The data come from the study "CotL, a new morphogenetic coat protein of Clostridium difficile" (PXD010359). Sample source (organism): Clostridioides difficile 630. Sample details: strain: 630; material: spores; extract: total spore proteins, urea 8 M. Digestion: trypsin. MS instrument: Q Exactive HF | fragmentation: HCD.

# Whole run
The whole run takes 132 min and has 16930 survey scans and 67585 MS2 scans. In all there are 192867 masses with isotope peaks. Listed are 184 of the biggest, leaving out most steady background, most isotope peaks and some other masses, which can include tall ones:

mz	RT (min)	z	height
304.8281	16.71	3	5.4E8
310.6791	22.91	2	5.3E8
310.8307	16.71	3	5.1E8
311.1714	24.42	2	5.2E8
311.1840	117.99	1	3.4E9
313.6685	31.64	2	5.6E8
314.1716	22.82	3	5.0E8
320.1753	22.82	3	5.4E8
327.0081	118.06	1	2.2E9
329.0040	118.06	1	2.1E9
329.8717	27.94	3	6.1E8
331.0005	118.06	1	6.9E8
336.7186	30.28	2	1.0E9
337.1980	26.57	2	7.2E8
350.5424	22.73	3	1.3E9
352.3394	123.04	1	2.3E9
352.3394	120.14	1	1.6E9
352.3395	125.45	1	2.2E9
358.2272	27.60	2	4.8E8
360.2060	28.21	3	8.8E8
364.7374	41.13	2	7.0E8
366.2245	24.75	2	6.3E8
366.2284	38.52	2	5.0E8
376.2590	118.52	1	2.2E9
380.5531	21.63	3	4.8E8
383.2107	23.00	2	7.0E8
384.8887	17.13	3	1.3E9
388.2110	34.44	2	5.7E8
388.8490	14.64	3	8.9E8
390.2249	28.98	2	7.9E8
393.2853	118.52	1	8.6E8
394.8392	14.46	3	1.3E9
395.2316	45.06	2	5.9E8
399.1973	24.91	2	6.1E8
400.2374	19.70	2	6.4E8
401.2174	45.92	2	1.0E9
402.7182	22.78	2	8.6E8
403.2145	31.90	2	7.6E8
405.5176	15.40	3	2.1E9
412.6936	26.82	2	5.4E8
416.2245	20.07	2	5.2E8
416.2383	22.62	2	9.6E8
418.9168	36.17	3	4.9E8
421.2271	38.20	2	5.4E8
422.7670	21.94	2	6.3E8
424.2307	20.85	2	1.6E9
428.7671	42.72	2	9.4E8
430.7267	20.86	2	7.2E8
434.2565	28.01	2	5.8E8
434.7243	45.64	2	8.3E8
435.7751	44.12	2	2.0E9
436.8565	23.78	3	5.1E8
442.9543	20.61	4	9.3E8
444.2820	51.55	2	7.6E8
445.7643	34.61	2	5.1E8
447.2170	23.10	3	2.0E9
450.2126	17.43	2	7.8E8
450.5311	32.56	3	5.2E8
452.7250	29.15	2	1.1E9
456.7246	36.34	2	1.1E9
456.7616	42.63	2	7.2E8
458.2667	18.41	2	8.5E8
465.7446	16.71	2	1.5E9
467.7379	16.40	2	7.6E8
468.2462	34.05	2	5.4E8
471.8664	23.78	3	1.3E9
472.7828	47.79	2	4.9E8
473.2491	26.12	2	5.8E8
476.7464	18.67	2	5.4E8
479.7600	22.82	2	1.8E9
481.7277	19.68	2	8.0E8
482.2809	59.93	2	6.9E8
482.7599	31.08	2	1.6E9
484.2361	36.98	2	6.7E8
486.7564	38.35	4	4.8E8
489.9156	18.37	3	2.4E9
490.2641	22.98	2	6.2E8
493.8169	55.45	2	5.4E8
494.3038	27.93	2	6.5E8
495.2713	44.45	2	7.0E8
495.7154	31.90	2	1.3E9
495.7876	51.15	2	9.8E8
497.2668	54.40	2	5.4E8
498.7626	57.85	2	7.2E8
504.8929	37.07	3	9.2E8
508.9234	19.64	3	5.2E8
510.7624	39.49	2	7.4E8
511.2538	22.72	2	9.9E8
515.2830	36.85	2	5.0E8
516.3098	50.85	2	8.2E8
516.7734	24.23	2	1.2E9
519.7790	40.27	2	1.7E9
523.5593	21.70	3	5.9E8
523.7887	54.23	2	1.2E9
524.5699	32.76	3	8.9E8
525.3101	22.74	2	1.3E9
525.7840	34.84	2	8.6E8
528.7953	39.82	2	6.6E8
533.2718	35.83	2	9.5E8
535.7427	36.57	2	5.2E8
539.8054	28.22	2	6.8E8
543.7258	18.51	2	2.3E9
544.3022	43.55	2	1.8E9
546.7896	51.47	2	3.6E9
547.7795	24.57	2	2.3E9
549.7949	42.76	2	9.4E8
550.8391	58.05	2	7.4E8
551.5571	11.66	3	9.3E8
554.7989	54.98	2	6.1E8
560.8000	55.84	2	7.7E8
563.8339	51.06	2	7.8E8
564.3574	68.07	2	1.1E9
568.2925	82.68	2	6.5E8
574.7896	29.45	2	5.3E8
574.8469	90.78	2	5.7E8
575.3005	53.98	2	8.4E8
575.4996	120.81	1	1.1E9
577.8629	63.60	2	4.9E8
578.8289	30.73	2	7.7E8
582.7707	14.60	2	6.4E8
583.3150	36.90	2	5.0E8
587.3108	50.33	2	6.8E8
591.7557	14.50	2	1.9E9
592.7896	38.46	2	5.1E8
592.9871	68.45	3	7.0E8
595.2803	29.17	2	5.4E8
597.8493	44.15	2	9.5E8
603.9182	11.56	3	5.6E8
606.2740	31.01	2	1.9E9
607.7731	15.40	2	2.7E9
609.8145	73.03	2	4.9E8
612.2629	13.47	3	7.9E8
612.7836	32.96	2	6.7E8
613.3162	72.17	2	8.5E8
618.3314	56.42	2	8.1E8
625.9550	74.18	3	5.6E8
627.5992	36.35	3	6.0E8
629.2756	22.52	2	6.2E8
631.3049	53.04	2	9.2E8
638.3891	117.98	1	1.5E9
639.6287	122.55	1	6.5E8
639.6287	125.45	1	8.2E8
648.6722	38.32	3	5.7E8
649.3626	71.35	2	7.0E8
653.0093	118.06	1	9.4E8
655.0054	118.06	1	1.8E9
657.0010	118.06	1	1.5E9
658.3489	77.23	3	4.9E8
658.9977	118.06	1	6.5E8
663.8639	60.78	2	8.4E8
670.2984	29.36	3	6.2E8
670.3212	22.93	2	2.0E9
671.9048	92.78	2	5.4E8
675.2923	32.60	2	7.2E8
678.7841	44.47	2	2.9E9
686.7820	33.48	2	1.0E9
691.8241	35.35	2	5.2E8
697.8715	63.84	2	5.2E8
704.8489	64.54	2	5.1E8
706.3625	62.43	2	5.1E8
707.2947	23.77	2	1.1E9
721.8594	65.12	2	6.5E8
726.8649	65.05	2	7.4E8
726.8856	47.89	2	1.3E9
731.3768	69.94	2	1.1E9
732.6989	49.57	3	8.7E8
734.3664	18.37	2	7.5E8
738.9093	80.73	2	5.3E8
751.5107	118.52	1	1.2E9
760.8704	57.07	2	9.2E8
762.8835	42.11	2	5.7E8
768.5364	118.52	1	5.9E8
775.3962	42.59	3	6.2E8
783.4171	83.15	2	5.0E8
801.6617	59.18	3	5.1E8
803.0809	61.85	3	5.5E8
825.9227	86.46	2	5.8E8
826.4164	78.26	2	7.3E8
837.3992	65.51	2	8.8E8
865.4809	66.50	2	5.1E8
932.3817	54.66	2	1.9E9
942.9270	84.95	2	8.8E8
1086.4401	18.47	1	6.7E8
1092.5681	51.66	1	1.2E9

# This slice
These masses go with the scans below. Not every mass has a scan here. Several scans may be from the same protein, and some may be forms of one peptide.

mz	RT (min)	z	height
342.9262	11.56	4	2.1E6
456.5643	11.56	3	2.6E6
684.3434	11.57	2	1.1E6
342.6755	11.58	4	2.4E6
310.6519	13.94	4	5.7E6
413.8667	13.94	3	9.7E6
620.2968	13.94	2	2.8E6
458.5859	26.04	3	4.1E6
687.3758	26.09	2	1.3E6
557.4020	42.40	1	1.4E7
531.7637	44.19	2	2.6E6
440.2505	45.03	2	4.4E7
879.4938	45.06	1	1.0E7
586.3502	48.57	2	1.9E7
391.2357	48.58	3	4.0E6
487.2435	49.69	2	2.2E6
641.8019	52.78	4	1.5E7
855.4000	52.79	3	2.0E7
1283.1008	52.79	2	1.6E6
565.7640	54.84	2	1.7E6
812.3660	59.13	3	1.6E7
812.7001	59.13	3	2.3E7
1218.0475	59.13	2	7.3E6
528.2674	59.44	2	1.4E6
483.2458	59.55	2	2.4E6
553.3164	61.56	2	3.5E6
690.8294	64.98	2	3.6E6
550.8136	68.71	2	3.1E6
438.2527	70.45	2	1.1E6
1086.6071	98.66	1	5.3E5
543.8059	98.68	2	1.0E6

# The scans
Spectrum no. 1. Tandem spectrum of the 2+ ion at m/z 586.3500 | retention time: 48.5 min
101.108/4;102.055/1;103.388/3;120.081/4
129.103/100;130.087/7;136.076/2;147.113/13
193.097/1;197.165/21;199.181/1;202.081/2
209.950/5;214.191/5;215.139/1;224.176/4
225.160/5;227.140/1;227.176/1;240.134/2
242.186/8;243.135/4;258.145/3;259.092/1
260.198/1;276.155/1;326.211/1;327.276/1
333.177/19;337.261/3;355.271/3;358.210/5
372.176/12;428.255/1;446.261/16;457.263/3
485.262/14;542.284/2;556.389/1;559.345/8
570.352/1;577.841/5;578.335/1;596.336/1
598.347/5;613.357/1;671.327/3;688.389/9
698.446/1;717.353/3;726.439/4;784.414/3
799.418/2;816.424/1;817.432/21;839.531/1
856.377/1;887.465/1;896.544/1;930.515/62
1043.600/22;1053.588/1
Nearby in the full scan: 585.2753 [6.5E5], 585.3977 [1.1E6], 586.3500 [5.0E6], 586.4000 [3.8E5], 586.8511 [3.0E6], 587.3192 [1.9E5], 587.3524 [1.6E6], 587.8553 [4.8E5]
Annotated peaks:
129.103  y1-H2O
930.515  y8
1043.600  y9
817.432  y7
333.177  y3
446.261  y4
485.262  int. IIEE
147.113  y1
372.176  int. IEE
688.389  y6
242.186  b2
559.345  y5
130.087  y1-NH3
577.841  parent-NH3 2+
225.160  b2-NH3
214.191  a2
726.439  b6
224.176  b2-H2O
101.108  a1
243.135  int. IE
258.145  y2-H2O
355.271  b3
337.261  b3-H2O
799.418  y7-H2O
199.181  int. II-CO
276.155  y2
227.176  int. II
896.544  b8
327.276  a3
613.357  b5
215.139  int. IE-CO
259.092  int. EE
839.531  b7
102.055  Imm-E
428.255  y4-H2O
698.446  a6
Peptide candidates:
1. KIIEEIIGEK - confident
Protein: Polysaccharide deacetylase (CD630_13190, Q18BI3)

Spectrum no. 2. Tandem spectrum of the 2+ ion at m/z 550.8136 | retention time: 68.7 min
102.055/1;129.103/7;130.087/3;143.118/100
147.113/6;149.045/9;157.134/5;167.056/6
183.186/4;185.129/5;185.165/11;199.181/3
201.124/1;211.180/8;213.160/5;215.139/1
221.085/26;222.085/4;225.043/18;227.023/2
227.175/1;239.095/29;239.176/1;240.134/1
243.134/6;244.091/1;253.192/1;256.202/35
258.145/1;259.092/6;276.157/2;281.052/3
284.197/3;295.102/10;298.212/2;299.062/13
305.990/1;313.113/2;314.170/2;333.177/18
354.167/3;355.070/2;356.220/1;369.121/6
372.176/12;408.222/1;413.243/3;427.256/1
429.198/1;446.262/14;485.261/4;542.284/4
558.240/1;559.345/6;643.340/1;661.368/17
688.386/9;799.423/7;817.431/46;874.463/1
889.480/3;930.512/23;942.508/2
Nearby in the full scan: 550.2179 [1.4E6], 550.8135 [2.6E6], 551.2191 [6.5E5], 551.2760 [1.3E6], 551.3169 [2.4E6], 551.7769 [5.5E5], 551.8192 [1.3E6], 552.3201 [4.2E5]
Against scan 1, the neutral mass is about 71.07 Da lighter. The peaks in common include that scan's y1, y2, y3, y4, y5, y6, y7 and y8. Shifted by that mass: scan 1's b3 to 284.197 (b2 here), b5 to 542.284 (b4 here).
Annotated peaks:
143.118  a1
817.431  y7
256.202  a2
930.512  y8
333.177  y3
446.262  y4
372.176  int. IEE
688.386  y6
129.103  y1-H2O
799.423  y7-H2O
243.134  int. IE
559.345  y5
147.113  y1
259.092  int. EE
485.261  int. IEEI
542.284  b4
130.087  y1-NH3
284.197  b2
199.181  int. II-CO
354.167  int. IEE-H2O
413.243  b3
276.157  y2
356.220  int. EII
258.145  y2-H2O
215.139  int. IE-CO
227.175  int. II
102.055  Imm-E
Peptide candidates:
1. [Carbamidomethyl]-IIEEIIGEK - probable
Protein: Polysaccharide deacetylase (CD630_13190, Q18BI3)

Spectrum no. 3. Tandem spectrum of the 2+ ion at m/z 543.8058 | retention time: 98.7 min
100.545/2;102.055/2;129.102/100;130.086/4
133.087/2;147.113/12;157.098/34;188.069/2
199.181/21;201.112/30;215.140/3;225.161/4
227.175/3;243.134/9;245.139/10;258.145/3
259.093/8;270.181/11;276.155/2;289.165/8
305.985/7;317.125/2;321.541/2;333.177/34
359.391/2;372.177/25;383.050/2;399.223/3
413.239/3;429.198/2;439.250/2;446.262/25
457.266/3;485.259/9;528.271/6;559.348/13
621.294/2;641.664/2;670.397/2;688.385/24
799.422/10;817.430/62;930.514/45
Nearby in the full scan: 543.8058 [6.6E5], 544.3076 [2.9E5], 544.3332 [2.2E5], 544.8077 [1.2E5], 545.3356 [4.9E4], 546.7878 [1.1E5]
Relative to scan 2, this peptide measures about 14.02 Da lighter. The peaks in common include scan 2's y1, y2, y3, y4, y5, y6, y7 and y8. Shifted by that mass: that scan's b2 to 270.181, b3 to 399.223, b4 to 528.271.
Annotated peaks:
129.102  a1
817.430  y7
930.514  y8
157.098  b1
333.177  y3
372.177  int. IEE
446.262  y4
688.385  y6
199.181  int. II-CO
559.348  y5
147.113  y1
270.181  b2
799.422  y7-H2O
243.134  int. IE
485.259  int. IEEI
259.093  int. EE
528.271  b4
130.086  y1-NH3
215.140  int. IE-CO
227.175  int. II
399.223  b3
258.145  y2-H2O
413.239  int. EIIG
276.155  y2
102.055  Imm-E
Peptide candidates:
1. [Carbamyl]-IIEEIIGEK - probable
Protein: Polysaccharide deacetylase (CD630_13190, Q18BI3)

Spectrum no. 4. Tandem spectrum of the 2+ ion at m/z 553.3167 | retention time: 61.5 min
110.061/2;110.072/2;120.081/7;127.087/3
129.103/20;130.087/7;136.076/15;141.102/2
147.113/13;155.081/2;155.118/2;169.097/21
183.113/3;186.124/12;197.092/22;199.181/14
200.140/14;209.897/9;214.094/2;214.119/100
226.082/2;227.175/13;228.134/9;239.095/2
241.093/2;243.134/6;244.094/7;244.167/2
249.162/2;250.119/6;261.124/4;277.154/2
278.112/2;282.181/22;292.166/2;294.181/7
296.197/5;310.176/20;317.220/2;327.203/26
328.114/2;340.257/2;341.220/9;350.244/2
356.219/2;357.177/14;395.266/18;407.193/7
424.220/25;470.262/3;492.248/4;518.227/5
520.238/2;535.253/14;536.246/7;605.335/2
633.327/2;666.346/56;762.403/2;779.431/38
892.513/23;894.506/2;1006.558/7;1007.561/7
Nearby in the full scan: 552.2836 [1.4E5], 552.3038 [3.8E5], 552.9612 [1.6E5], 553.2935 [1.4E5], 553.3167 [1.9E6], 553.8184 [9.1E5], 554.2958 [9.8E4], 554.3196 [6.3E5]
Annotated peaks:
214.119  b2
666.346  y5
779.431  y6
327.203  b3
424.220  y3
892.513  y7
197.092  b2-NH3
310.176  y2
129.103  y1-H2O
136.076  Imm-Y
535.253  y4-H2O
199.181  int. LL-CO
200.140  int. NL-CO
357.177  int. IEN
227.175  int. LL
147.113  y1
186.124  a2
341.220  int. NLL
228.134  int. NL
244.094  int. EN
1007.561  y8 isotope
1006.558  y8
407.193  y3-NH3
130.087  y1-NH3
243.134  int. IE
250.119  int. NY-CO
470.262  int. LIEN
520.238  int. IENY
356.219  int. LIE
292.166  y2-H2O
226.082  int. EN-H2O
278.112  int. NY
340.257  int. LLI
762.403  y6-NH3
Peptide candidates:
1. VNLLIENYK - confident
Protein: DUF4003 domain-containing protein (CD630_20620, Q188C9)

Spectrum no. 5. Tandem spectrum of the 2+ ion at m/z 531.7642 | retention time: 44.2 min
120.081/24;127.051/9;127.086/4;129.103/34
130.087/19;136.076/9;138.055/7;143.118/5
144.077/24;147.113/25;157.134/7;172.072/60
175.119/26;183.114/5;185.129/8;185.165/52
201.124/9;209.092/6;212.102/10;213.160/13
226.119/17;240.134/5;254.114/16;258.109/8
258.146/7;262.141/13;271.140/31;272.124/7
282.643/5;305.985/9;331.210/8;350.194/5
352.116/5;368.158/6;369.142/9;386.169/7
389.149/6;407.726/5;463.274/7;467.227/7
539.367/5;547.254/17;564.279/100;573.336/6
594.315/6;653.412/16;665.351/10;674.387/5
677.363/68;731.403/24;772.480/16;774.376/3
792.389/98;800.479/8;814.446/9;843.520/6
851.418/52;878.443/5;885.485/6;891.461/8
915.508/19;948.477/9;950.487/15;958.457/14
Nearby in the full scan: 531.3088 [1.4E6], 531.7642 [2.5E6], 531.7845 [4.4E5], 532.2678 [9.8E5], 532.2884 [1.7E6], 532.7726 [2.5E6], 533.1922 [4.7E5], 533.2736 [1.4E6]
Annotated peaks:
564.279  y4
792.389  y6
677.363  y5
172.072  b2
271.140  b3
175.119  y1
144.077  a2
547.254  y4-NH3
254.114  b3-NH3
948.477  y8
369.142  b4-NH3
136.076  Imm-Y
891.461  y7
272.124  int. GVD
386.169  b4
467.227  y3
368.158  b4-H2O
282.643  y4 2+
774.376  y6-H2O
Peptide candidates:
1. NGVDLPYER - confident
Protein: Polysaccharide deacetylase (CD630_13190, Q18BI3)

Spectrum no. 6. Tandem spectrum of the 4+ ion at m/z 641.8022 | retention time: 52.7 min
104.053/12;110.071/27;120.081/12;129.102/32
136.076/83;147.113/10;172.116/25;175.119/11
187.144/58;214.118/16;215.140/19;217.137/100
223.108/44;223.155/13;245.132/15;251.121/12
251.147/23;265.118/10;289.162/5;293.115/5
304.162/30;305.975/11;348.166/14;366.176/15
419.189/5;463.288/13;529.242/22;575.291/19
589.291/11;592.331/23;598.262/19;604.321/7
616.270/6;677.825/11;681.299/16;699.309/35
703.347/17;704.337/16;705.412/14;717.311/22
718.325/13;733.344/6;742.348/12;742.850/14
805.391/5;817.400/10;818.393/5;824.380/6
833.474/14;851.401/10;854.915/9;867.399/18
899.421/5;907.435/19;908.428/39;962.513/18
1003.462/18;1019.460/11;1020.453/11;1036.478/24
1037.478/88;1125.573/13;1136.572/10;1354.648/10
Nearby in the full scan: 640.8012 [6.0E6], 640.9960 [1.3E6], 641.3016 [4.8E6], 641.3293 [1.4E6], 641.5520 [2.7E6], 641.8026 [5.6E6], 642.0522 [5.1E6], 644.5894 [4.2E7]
Annotated peaks:
136.076  Imm-Y
699.309  b6-H2O
129.102  y1-H2O
110.071  Imm-H
592.331  y5
251.147  b2
529.242  b4
717.311  b6
598.262  b5-H2O
867.399  y14 2+
962.513  y8
366.176  b3
833.474  y7
348.166  b3-H2O
742.850  y12 2+ isotope
705.412  y6
463.288  y4
1125.573  y9
223.155  a2
742.348  y12 2+
677.825  y11 2+
1354.648  y11
147.113  y1
616.270  b5
733.344  y18 3+
899.421  b8-H2O
Peptide candidates:
1. HLDYSTLSYEDNYEQIETSKK with an M+1 precursor - confident
Protein: Polysaccharide deacetylase (CD630_13190, Q18BI3)

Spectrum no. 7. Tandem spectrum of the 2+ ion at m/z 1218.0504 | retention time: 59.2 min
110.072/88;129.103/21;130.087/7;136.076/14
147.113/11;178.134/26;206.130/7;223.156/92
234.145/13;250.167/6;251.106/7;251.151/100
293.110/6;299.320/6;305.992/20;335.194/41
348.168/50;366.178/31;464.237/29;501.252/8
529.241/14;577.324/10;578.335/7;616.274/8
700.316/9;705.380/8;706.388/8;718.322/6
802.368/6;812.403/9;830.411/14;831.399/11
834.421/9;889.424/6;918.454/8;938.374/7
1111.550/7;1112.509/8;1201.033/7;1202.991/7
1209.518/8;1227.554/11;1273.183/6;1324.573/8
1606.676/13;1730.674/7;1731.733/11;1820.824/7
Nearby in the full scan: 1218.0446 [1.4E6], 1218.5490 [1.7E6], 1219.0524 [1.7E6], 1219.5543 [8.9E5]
Annotated peaks:
251.151  b2
223.156  a2
110.072  Imm-H
348.168  b3-H2O
335.194  y3
366.178  b3
464.237  y4
129.103  y1-H2O
136.076  Imm-Y
529.241  b4
830.411  b7
234.145  y2
147.113  y1
577.324  y5
834.421  y7
812.403  b7-H2O
1324.573  b11
705.380  y6
616.274  b5
130.087  y1-NH3
Peptide candidates:
1. HLDYSTLSYEDNYEQIETSK - confident
Protein: Polysaccharide deacetylase (CD630_13190, Q18BI3)

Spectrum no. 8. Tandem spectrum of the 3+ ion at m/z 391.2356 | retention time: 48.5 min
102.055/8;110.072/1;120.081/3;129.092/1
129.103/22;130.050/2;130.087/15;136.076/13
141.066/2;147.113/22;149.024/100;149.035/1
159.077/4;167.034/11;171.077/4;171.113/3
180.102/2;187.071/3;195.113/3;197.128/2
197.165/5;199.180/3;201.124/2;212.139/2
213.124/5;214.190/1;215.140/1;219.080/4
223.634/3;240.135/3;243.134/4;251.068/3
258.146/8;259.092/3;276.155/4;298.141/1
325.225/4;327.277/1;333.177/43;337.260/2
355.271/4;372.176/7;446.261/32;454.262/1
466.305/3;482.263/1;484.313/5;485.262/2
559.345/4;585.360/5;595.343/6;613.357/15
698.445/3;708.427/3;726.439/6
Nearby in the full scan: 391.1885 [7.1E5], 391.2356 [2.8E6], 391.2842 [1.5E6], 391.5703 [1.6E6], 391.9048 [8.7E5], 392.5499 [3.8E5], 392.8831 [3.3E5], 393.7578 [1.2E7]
The same neutral mass as scan 1, at another charge and at about the same time. Shared peaks include that scan's b3, b5, b6, y1, y2, y3, y4 and y5.
Annotated peaks:
333.177  y3
446.261  y4
147.113  y1
129.103  y1-H2O
613.357  b5
130.087  y1-NH3
258.146  y2-H2O
102.055  Imm-E
372.176  int. IEE
726.439  b6
595.343  b5-H2O
484.313  b4
585.360  a5
243.134  int. IE
355.271  b3
159.077  int. GE-CO
276.155  y2
559.345  y5
187.071  int. GE
223.634  y4 2+
171.113  int. IG
259.092  int. EE
698.445  a6
466.305  b4-H2O
708.427  b6-H2O
337.260  b3-H2O
485.262  int. IIEE
327.277  a3
214.190  a2
215.140  int. IE-CO
Peptide candidates:
1. KIIEEIIGEK - confident
Protein: Polysaccharide deacetylase (CD630_13190, Q18BI3)

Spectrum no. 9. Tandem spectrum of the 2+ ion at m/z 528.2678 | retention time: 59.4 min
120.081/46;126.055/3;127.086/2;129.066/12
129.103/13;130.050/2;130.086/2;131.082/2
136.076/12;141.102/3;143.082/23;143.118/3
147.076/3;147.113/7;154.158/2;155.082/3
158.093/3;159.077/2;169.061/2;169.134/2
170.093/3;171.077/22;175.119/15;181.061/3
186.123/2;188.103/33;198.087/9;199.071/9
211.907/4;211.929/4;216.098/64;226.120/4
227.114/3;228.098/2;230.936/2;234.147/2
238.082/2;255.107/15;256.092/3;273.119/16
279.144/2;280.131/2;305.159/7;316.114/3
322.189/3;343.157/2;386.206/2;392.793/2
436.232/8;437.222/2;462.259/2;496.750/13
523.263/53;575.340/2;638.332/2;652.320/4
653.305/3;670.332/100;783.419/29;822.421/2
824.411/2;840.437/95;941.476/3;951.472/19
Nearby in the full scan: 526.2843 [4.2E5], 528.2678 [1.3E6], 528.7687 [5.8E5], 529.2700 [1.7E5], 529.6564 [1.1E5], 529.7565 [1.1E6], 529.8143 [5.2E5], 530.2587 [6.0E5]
Annotated peaks:
670.332  y5
840.437  y7
216.098  b2
523.263  y4
120.081  Imm-F
188.103  a2
783.419  y6
273.119  b3
175.119  y1
255.107  b3-H2O
199.071  b2-NH3
198.087  b2-H2O
436.232  y3
305.159  y2-NH3
652.320  y5-H2O
158.093  y1-NH3
653.305  y5-NH3
322.189  y2
941.476  y8
256.092  b3-NH3
386.206  b4
822.421  y7-H2O
131.082  int. TG-CO
159.077  int. TG
Peptide candidates:
1. NTGLFSNFR - confident
Protein: DUF4003 domain-containing protein (CD630_20620, Q188C9)

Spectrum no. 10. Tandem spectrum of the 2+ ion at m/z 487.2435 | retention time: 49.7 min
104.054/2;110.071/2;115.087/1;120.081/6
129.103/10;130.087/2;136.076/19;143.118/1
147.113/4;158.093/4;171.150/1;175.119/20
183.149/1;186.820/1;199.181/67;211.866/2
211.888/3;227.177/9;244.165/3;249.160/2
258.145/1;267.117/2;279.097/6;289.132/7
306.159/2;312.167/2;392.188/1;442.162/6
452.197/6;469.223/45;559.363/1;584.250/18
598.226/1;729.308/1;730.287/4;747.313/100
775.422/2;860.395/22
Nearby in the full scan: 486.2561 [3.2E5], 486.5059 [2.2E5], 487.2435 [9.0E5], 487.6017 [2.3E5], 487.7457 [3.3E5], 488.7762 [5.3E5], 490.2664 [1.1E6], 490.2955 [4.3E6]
Annotated peaks:
747.313  y5
199.181  a2
469.223  y3
860.395  y6
175.119  y1
136.076  Imm-Y
584.250  y4
227.177  b2
289.132  y2-NH3
279.097  int. YD
452.197  y3-NH3
442.162  int. YDY
158.093  y1-NH3
730.287  y5-NH3
104.054  Imm-M
306.159  y2
729.308  y5-H2O
Peptide candidates:
1. IIYDYMR - confident
Protein: DUF4003 domain-containing protein (CD630_20620, Q188C9)

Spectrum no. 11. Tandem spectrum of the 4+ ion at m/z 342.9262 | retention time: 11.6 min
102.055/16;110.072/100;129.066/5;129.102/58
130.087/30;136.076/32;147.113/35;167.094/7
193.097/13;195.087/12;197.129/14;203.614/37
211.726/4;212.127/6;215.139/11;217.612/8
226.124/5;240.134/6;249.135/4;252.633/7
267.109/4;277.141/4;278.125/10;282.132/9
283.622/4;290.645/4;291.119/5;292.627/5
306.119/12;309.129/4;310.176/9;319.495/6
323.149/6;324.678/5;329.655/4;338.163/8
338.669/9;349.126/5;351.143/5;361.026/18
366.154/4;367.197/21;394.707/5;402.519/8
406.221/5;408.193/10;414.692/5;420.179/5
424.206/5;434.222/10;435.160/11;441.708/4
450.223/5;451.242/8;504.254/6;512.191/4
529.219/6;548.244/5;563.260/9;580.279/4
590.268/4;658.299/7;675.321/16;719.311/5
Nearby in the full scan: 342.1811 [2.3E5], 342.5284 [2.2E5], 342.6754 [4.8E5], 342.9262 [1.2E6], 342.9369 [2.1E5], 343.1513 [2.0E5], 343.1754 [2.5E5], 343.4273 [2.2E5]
Annotated peaks:
110.072  Imm-H
129.102  y1-H2O
147.113  y1
136.076  Imm-Y
130.087  y1-NH3
367.197  y3
102.055  Imm-E
675.321  y6
195.087  int. GH
310.176  y2
282.132  b5-NH3 2+
563.260  b5-NH3
217.612  b4-NH3 2+
451.242  b4
338.163  y6 2+
658.299  y6-NH3
252.633  y4 2+
167.094  int. GH-CO
323.149  int. QGH
504.254  y4
240.134  b2-NH3
394.707  y7 2+
226.124  b4 2+
424.206  b8-NH3 2+
450.223  y8-H2O 2+
329.655  y6-NH3 2+
309.129  int. GNH
366.154  int. GNHG
580.279  b5
267.109  int. HE
290.645  b5 2+
Peptide candidates:
1. KQGHEIGNHGYK with an M+1 precursor - confident
Protein: Polysaccharide deacetylase (CD630_13190, Q18BI3)

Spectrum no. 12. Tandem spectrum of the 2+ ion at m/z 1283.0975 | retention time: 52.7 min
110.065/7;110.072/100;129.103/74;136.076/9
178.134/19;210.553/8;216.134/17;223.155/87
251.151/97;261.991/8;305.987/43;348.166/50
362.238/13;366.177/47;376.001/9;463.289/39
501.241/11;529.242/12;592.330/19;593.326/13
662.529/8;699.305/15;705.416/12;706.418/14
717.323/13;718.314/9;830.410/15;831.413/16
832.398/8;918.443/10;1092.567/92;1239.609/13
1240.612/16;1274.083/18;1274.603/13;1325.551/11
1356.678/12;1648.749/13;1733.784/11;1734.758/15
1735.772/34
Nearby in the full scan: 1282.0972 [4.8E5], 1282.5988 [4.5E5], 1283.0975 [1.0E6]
Annotated peaks:
110.072  Imm-H
251.151  b2
223.155  a2
129.103  y1-H2O
348.166  b3-H2O
366.177  b3
463.289  y4
592.330  y5
216.134  int. SK
831.413  b7 isotope
1240.612  y10 isotope
830.410  b7
699.305  b6-H2O
706.418  y6 isotope
717.323  b6
362.238  y3
1239.609  y10
529.242  b4
705.416  y6
1733.784  y14
136.076  Imm-Y
Peptide candidates:
1. HLDYSTLSYEDNYEQIETSKK with an M+2 precursor - probable
Protein: Polysaccharide deacetylase (CD630_13190, Q18BI3)

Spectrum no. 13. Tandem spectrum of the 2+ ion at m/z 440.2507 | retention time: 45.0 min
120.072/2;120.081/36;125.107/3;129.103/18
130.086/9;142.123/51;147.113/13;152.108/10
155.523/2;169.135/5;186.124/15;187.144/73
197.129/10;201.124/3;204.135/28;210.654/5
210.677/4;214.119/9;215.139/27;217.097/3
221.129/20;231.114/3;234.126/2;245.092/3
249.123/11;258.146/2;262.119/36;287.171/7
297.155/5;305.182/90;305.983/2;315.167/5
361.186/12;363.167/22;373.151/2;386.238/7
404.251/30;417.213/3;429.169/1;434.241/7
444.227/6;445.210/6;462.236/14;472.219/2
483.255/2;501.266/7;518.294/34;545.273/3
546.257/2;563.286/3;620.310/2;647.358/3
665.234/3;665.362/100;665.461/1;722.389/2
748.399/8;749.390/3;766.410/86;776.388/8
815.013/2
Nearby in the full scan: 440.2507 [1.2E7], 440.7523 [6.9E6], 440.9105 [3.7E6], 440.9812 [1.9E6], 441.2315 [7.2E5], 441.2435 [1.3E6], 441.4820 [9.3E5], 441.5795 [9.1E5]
Annotated peaks:
665.362  y6
305.182  y3
766.410  y7
187.144  a2
120.081  Imm-F
262.119  int. FN
518.294  y5
404.251  y4
204.135  y2
215.139  b2
363.167  int. TFN
221.129  int. TF-CO
129.103  y1-H2O
186.124  y2-H2O
462.236  int. TFNV
147.113  y1
361.186  int. FNV
249.123  int. TF
197.129  b2-H2O
214.119  int. NV
130.086  y1-NH3
748.399  y7-H2O
287.171  y3-H2O
501.266  y5-NH3
386.238  y4-H2O
297.155  int. NVT-H2O
315.167  int. NVT
201.124  int. VT
231.114  int. TF-H2O
647.358  y6-H2O
749.390  y7-NH3
258.146  int. VTG
Peptide candidates:
1. ITFNVTGK - confident
Protein: Polysaccharide deacetylase (CD630_13190, Q18BI3)

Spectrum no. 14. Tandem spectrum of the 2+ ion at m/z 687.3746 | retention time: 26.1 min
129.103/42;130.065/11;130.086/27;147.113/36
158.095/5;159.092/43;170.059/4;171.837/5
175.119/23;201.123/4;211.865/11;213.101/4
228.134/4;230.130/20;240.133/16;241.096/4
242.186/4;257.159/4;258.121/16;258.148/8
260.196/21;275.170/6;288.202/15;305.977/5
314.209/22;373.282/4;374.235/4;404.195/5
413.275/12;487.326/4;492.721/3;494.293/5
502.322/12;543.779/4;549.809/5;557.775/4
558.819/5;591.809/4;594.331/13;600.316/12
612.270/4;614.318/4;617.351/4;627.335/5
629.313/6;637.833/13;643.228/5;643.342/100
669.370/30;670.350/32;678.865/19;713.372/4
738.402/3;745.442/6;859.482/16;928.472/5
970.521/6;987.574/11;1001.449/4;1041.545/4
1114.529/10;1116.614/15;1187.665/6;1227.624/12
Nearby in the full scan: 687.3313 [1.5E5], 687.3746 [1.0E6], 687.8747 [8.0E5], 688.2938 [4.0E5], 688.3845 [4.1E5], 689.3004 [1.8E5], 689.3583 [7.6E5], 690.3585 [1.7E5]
Annotated peaks:
159.092  Imm-W
129.103  y1-H2O
147.113  y1
130.086  y1-NH3
260.196  y2
230.130  a2
678.865  parent-NH3 2+
859.482  y7
258.121  b2
1116.614  y9
594.331  y10 2+
1227.624  b10
600.316  y5-NH3
502.322  y4
987.574  y8
1114.529  b9
1187.665  y10
745.442  y6
629.313  b5
558.819  y9 2+
494.293  y8 2+
549.809  y9-H2O 2+
557.775  b9 2+
617.351  y5
1001.449  b8
242.186  y2-H2O
373.282  y3
612.270  b5-NH3
614.318  b10 2+
492.721  b8-NH3 2+
Peptide candidates:
1. WAEKNKDELLK - confident
Protein: Polysaccharide deacetylase (CD630_13190, Q18BI3)

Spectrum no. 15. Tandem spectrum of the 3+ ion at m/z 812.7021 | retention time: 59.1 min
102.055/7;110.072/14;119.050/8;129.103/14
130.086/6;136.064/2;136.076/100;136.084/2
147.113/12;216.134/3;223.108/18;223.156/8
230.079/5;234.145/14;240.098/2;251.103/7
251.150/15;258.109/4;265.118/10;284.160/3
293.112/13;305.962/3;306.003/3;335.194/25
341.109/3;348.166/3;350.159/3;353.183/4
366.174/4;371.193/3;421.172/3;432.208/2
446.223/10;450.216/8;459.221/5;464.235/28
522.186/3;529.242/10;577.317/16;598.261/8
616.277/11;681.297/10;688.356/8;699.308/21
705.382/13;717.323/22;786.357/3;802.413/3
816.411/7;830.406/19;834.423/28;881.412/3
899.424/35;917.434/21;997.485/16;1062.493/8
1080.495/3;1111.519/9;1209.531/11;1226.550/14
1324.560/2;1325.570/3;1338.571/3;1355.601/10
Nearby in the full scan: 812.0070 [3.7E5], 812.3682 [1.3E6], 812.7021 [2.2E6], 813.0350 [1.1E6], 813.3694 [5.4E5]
Annotated peaks:
136.076  Imm-Y
899.424  b8-H2O
834.423  y7
464.235  y4
335.194  y3
717.323  b6
699.308  b6-H2O
917.434  b8
830.406  b7
223.108  int. YS-CO
997.485  y8
577.317  y5
251.150  b2
110.072  Imm-H
1226.550  y10
129.103  y1-H2O
234.145  y2
705.382  y6
293.112  int. YE
147.113  y1
1209.531  b10
616.277  b5
446.223  y4-H2O
265.118  int. YE-CO
1355.601  y11
529.242  b4
1111.519  y9
688.356  y6-NH3
598.261  b5-H2O
223.156  a2
450.216  b8-H2O 2+
1062.493  b9-H2O
816.411  y7-H2O
251.103  int. YS
102.055  Imm-E
130.086  y1-NH3
459.221  b8 2+
230.079  int. DN
258.109  int. EQ
366.174  b3
353.183  int. EQI-H2O
348.166  b3-H2O
522.186  int. YEDN
421.172  int. YEQ
802.413  a7
1338.571  y11-NH3
1080.495  b9
350.159  b6-H2O 2+
216.134  y2-H2O
1325.570  b11 isotope
371.193  int. EQI
240.098  int. EQ-H2O
1324.560  b11
Peptide candidates:
1. HLDYSTLSYEDNYEQIETSK with an M+1 precursor - confident
Protein: Polysaccharide deacetylase (CD630_13190, Q18BI3)

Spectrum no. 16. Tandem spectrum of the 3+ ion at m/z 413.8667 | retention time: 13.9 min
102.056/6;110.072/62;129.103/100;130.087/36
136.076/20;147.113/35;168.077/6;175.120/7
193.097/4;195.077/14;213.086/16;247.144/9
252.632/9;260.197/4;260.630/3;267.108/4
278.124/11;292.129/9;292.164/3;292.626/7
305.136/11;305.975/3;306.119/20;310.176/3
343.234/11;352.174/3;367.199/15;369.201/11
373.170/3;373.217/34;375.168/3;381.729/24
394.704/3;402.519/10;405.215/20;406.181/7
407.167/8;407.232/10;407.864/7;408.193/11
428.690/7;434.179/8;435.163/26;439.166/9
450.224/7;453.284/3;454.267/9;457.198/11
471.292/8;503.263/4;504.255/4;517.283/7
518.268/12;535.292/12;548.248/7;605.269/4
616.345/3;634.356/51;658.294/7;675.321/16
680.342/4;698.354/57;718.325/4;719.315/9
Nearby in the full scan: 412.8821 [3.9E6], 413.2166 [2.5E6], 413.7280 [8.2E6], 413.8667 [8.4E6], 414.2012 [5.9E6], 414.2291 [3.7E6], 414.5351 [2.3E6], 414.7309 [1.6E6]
Annotated peaks:
129.103  y1-H2O
110.072  Imm-H
130.087  y1-NH3
147.113  y1
435.163  b4-NH3
306.119  b3-NH3
136.076  Imm-Y
675.321  y6
367.199  y3
305.136  b3-H2O
457.198  b9-NH3 2+
408.193  parent-NH3 3+
252.632  y4 2+
719.315  b7-NH3
434.179  b4-H2O
548.248  b5-NH3
450.224  y8-H2O 2+
428.690  b8-NH3 2+
407.864  parent-H2O 3+
658.294  y6-NH3
168.077  b2-H2O
102.056  Imm-E
504.255  y4
267.108  int. HE
605.269  b6-NH3
718.325  b7-H2O
292.164  y2-H2O
352.174  y9 3+
394.704  y7 2+
310.176  y2
Peptide candidates:
1. QGHEIGNHGYK - confident
Protein: Polysaccharide deacetylase (CD630_13190, Q18BI3)

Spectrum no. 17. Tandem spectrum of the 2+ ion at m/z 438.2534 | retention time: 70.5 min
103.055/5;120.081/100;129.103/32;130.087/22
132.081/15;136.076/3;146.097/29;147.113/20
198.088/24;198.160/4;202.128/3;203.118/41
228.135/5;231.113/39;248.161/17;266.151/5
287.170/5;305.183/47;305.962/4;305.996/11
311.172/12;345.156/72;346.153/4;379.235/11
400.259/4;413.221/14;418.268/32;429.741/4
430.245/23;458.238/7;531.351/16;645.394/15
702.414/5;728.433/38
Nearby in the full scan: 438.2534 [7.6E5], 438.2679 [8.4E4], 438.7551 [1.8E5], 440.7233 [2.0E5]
Annotated peaks:
345.156  b3
305.183  y3
203.118  a2
231.113  b2
129.103  y1-H2O
418.268  y4
130.087  y1-NH3
147.113  y1
531.351  y5
645.394  y6
458.238  b4
228.135  int. NL
287.170  y3-H2O
400.259  y4-H2O
429.741  parent-NH3 2+
Peptide candidates:
1. VMNLISAK - confident
Protein: AbgT family transporter (KRQ00_000076, A0A9P4D7Q0)

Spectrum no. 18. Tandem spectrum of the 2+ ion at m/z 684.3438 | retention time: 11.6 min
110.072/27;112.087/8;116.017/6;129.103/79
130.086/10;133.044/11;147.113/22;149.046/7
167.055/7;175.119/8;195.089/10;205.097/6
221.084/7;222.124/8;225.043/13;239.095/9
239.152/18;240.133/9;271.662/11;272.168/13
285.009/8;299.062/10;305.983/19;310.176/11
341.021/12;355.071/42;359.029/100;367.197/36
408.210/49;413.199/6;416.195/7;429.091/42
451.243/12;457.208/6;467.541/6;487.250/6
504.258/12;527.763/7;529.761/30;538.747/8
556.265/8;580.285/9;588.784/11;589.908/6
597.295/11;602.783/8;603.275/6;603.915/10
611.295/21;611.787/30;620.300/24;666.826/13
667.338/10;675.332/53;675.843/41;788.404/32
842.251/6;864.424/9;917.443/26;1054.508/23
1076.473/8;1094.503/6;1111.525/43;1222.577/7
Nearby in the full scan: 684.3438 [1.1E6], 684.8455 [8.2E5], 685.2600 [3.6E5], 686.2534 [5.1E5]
Relative to scan 16, the neutral mass is about 128.09 Da heavier. Recurring here: scan 16's y1, y2, y3, y4 and y6.
Annotated peaks:
129.103  y1-H2O
675.332  y6
1111.525  y10
675.843  parent-NH3 2+
367.197  y3
788.404  y7
611.787  y11-NH3 2+
529.761  b10 2+
110.072  Imm-H
917.443  y8
620.300  y11 2+
1054.508  y9
147.113  y1
611.295  b11 2+
239.152  b2-H2O
451.243  b4
504.258  y4
310.176  y2
195.089  int. GH
130.086  y1-NH3
864.424  b8
240.133  b2-NH3
580.285  b5
602.783  b11-NH3 2+
556.265  y10 2+
527.763  y9 2+
1222.577  y11-NH3
1094.503  y10-NH3
Peptide candidates:
1. KQGHEIGNHGYK - confident
Protein: Polysaccharide deacetylase (CD630_13190, Q18BI3)

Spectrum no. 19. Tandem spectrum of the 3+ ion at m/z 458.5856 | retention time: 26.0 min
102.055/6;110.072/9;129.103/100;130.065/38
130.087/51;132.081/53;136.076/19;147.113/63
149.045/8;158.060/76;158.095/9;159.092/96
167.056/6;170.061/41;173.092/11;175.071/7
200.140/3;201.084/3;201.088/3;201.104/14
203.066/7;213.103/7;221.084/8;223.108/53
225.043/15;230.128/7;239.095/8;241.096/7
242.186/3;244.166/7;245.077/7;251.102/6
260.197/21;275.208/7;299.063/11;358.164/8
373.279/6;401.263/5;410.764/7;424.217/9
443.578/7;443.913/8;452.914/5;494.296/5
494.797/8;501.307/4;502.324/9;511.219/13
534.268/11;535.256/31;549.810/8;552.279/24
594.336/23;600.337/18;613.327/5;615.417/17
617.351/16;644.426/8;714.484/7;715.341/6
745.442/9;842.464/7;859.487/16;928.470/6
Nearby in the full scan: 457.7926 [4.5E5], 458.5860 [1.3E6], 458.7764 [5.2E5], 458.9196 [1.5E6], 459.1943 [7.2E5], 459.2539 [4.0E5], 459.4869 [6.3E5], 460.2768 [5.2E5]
Same neutral mass as scan 14, at another charge and at about the same time. Shared peaks include scan 14's y2, y3, y4, y5, y6, y7, y8 2+ and y10 2+.
Annotated peaks:
129.103  y1-H2O
159.092  Imm-W
147.113  y1
130.087  y1-NH3
594.336  y10 2+
260.197  y2
617.351  y5
859.487  y7
502.324  y4
745.442  y6
549.810  y9-H2O 2+
230.128  a2
842.464  y7-NH3
102.055  Imm-E
373.279  y3
494.296  y8 2+
452.914  parent-NH3 3+
242.186  y2-H2O
Peptide candidates:
1. WAEKNKDELLK - confident
Protein: Polysaccharide deacetylase (CD630_13190, Q18BI3)

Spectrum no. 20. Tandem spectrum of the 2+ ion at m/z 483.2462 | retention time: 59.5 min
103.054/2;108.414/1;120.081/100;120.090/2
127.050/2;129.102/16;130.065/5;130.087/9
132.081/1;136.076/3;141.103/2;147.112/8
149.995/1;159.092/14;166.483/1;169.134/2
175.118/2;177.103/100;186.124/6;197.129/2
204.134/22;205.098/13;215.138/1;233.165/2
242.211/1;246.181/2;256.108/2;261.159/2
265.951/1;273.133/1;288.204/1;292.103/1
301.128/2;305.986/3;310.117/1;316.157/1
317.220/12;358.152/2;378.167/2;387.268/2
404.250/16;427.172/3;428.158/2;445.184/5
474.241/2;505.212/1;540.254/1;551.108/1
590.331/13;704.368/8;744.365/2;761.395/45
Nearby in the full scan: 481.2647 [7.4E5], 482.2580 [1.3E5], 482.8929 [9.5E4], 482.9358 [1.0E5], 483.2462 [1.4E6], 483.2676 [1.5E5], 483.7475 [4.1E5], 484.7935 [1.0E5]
Annotated peaks:
120.081  Imm-F
177.103  a2
761.395  y7
204.134  y2
129.102  y1-H2O
404.250  y4
159.092  Imm-W
205.098  b2
590.331  y5
317.220  y3
130.087  y1-NH3
147.112  y1
704.368  y6
186.124  y2-H2O
445.184  int. GNWS
744.365  y7-NH3
301.128  int. NW
474.241  parent-H2O 2+
358.152  b4-H2O
273.133  int. NW-CO
Peptide candidates:
1. GFGNWSLGK - confident
Protein: DUF4003 domain-containing protein (CD630_20620, Q188C9)

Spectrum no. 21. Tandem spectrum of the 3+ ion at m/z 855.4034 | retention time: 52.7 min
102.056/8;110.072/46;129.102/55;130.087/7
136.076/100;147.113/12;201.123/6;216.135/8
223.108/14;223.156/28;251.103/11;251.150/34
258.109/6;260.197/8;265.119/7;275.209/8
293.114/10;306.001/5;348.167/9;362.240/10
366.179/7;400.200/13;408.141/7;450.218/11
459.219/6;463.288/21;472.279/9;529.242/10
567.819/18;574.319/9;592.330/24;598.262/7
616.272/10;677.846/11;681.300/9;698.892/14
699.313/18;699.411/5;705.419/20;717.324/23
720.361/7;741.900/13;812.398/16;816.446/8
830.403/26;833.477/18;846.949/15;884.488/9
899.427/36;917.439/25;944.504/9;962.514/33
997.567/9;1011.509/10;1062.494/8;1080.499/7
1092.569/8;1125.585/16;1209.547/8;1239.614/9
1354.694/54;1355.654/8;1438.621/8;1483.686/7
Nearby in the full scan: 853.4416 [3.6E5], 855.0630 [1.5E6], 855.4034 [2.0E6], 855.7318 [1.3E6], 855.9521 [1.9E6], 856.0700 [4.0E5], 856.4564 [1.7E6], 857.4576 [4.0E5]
Annotated peaks:
136.076  Imm-Y
129.102  y1-H2O
110.072  Imm-H
899.427  b8-H2O
251.150  b2
962.514  y8
223.156  a2
830.403  b7
917.439  b8
592.330  y5
717.324  b6
463.288  y4
705.419  y6
699.313  b6-H2O
833.477  y7
1125.585  y9
812.398  b7-H2O
223.108  int. YS-CO
147.113  y1
251.103  int. YS
450.218  b8-H2O 2+
529.242  b4
293.114  int. YE
362.240  y3
616.272  b5
1239.614  y10
944.504  y8-H2O
348.167  b3-H2O
574.319  y5-H2O
216.135  int. SK
816.446  y7-NH3
1209.547  b10
1438.621  b12
102.056  Imm-E
275.209  y2
1062.494  b9-H2O
265.119  int. YE-CO
366.179  b3
130.087  y1-NH3
1080.499  b9
1483.686  y12
408.141  int. YED
598.262  b5-H2O
258.109  int. EQ
459.219  b8 2+
201.123  int. LS
Peptide candidates:
1. HLDYSTLSYEDNYEQIETSKK with an M+1 precursor - confident
Protein: Polysaccharide deacetylase (CD630_13190, Q18BI3)

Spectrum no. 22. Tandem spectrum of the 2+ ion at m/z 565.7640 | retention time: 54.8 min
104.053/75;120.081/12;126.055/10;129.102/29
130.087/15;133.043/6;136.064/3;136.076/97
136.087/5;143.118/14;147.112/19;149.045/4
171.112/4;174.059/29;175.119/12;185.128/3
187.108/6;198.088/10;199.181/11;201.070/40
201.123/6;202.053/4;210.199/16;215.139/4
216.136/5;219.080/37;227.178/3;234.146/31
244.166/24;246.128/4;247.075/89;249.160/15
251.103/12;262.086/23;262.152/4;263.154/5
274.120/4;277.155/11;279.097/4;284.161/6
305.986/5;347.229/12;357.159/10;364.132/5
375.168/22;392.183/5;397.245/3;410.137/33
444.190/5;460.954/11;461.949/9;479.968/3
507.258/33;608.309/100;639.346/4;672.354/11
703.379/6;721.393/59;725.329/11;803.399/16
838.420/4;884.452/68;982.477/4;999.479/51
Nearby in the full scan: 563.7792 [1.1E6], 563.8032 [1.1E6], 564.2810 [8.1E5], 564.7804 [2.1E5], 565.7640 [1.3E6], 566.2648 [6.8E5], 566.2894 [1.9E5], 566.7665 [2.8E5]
Annotated peaks:
608.309  y5
136.076  Imm-Y
247.075  b2
104.053  Imm-M
884.452  y7
721.393  y6
999.479  y8
219.080  a2
507.258  y4
410.137  b3
234.146  y2
129.102  y1-H2O
262.086  int. TC[Carbamidomethyl]
375.168  int. LTC[Carbamidomethyl]
147.112  y1
249.160  int. YL-CO
130.087  y1-NH3
251.103  int. DY-CO
347.229  y3
277.155  int. YL
357.159  int. LTC[Carbamidomethyl]-H2O
201.123  int. IS
703.379  y6-H2O
133.043  Imm-C(cam)
392.183  int. DYL
216.136  y2-H2O
246.128  int. C[Carbamidomethyl]I-CO
274.120  int. C[Carbamidomethyl]I
215.139  int. LT
279.097  int. DY
Peptide candidates:
1. MDYLTC[Carbamidomethyl]ISK - confident
Protein: DUF4003 domain-containing protein (CD630_20620, Q188C9)

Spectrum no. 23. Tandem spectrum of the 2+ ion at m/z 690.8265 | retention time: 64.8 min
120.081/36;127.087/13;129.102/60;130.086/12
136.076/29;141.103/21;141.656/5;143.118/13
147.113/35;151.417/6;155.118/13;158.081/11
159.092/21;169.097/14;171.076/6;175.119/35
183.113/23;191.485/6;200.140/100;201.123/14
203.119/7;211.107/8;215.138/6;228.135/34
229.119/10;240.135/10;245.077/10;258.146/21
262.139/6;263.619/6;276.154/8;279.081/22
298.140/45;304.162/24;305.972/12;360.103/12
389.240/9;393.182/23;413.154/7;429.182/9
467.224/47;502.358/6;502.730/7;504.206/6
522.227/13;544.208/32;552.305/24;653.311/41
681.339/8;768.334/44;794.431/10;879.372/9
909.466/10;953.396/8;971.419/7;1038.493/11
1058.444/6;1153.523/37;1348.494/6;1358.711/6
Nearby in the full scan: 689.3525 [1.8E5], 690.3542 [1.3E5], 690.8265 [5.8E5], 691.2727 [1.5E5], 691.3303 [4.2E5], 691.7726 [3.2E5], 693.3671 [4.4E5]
Annotated peaks:
200.140  a2
129.102  y1-H2O
1153.523  y9
147.113  y1
228.135  b2
136.076  Imm-Y
552.305  y4
258.146  y2-H2O
130.086  y1-NH3
360.103  int. DED
1038.493  y8
794.431  y6
909.466  y7
389.240  y3
276.154  y2
211.107  b2-NH3
681.339  y5
Peptide candidates:
1. NLDEDLEYIEK - probable
Protein: DUF4003 domain-containing protein (CD630_20620, Q188C9)

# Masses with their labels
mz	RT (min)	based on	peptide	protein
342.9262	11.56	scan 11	KQGHEIGNHGYK with an M+1 precursor	Polysaccharide deacetylase (Q18BI3)
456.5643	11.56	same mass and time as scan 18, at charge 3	KQGHEIGNHGYK	Polysaccharide deacetylase (Q18BI3)
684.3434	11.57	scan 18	KQGHEIGNHGYK	Polysaccharide deacetylase (Q18BI3)
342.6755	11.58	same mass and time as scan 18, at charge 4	KQGHEIGNHGYK	Polysaccharide deacetylase (Q18BI3)
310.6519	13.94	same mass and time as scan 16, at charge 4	QGHEIGNHGYK	Polysaccharide deacetylase (Q18BI3)
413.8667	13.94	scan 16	QGHEIGNHGYK	Polysaccharide deacetylase (Q18BI3)
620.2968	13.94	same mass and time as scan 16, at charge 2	QGHEIGNHGYK	Polysaccharide deacetylase (Q18BI3)
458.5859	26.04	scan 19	WAEKNKDELLK	Polysaccharide deacetylase (Q18BI3)
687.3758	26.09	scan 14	WAEKNKDELLK	Polysaccharide deacetylase (Q18BI3)
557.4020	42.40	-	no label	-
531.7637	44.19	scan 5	NGVDLPYER	Polysaccharide deacetylase (Q18BI3)
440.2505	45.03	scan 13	ITFNVTGK	Polysaccharide deacetylase (Q18BI3)
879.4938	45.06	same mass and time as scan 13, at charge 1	ITFNVTGK	Polysaccharide deacetylase (Q18BI3)
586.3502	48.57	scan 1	KIIEEIIGEK	Polysaccharide deacetylase (Q18BI3)
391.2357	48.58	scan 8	KIIEEIIGEK	Polysaccharide deacetylase (Q18BI3)
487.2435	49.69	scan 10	IIYDYMR	DUF4003 domain-containing protein (Q188C9)
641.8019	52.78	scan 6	HLDYSTLSYEDNYEQIETSKK with an M+1 precursor	Polysaccharide deacetylase (Q18BI3)
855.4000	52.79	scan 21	HLDYSTLSYEDNYEQIETSKK with an M+1 precursor	Polysaccharide deacetylase (Q18BI3)
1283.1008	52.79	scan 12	HLDYSTLSYEDNYEQIETSKK with an M+2 precursor	Polysaccharide deacetylase (Q18BI3)
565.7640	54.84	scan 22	MDYLTC[Carbamidomethyl]ISK	DUF4003 domain-containing protein (Q188C9)
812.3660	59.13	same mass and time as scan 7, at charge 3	HLDYSTLSYEDNYEQIETSK	Polysaccharide deacetylase (Q18BI3)
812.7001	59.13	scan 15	HLDYSTLSYEDNYEQIETSK with an M+1 precursor	Polysaccharide deacetylase (Q18BI3)
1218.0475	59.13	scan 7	HLDYSTLSYEDNYEQIETSK	Polysaccharide deacetylase (Q18BI3)
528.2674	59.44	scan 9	NTGLFSNFR	DUF4003 domain-containing protein (Q188C9)
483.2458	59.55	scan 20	GFGNWSLGK	DUF4003 domain-containing protein (Q188C9)
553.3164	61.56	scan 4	VNLLIENYK	DUF4003 domain-containing protein (Q188C9)
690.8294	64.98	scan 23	NLDEDLEYIEK	DUF4003 domain-containing protein (Q188C9)
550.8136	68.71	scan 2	[Carbamidomethyl]-IIEEIIGEK	Polysaccharide deacetylase (Q18BI3)
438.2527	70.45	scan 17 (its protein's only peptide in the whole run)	VMNLISAK	AbgT family transporter (A0A9P4D7Q0) (rests on one peptide)
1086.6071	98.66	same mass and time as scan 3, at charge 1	[Carbamyl]-IIEEIIGEK	Polysaccharide deacetylase (Q18BI3)
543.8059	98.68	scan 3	[Carbamyl]-IIEEIIGEK	Polysaccharide deacetylase (Q18BI3)

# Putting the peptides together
- Scans 1, 2, 3, 5, 6, 7, 8, 11, 12, 13, 14, 15, 16, 18, 19 and 21: 9 peptides of Polysaccharide deacetylase (CD630_13190, Q18BI3). These scans cover residues 45-53, 91-109 and 112-153 of its 247 residues.
- Scans 4, 9, 10, 20, 22 and 23: 6 peptides of DUF4003 domain-containing protein (CD630_20620, Q188C9). These scans cover residues 10-18, 62-70, 126-134, 137-143, 167-177 and 265-273 of its 332 residues.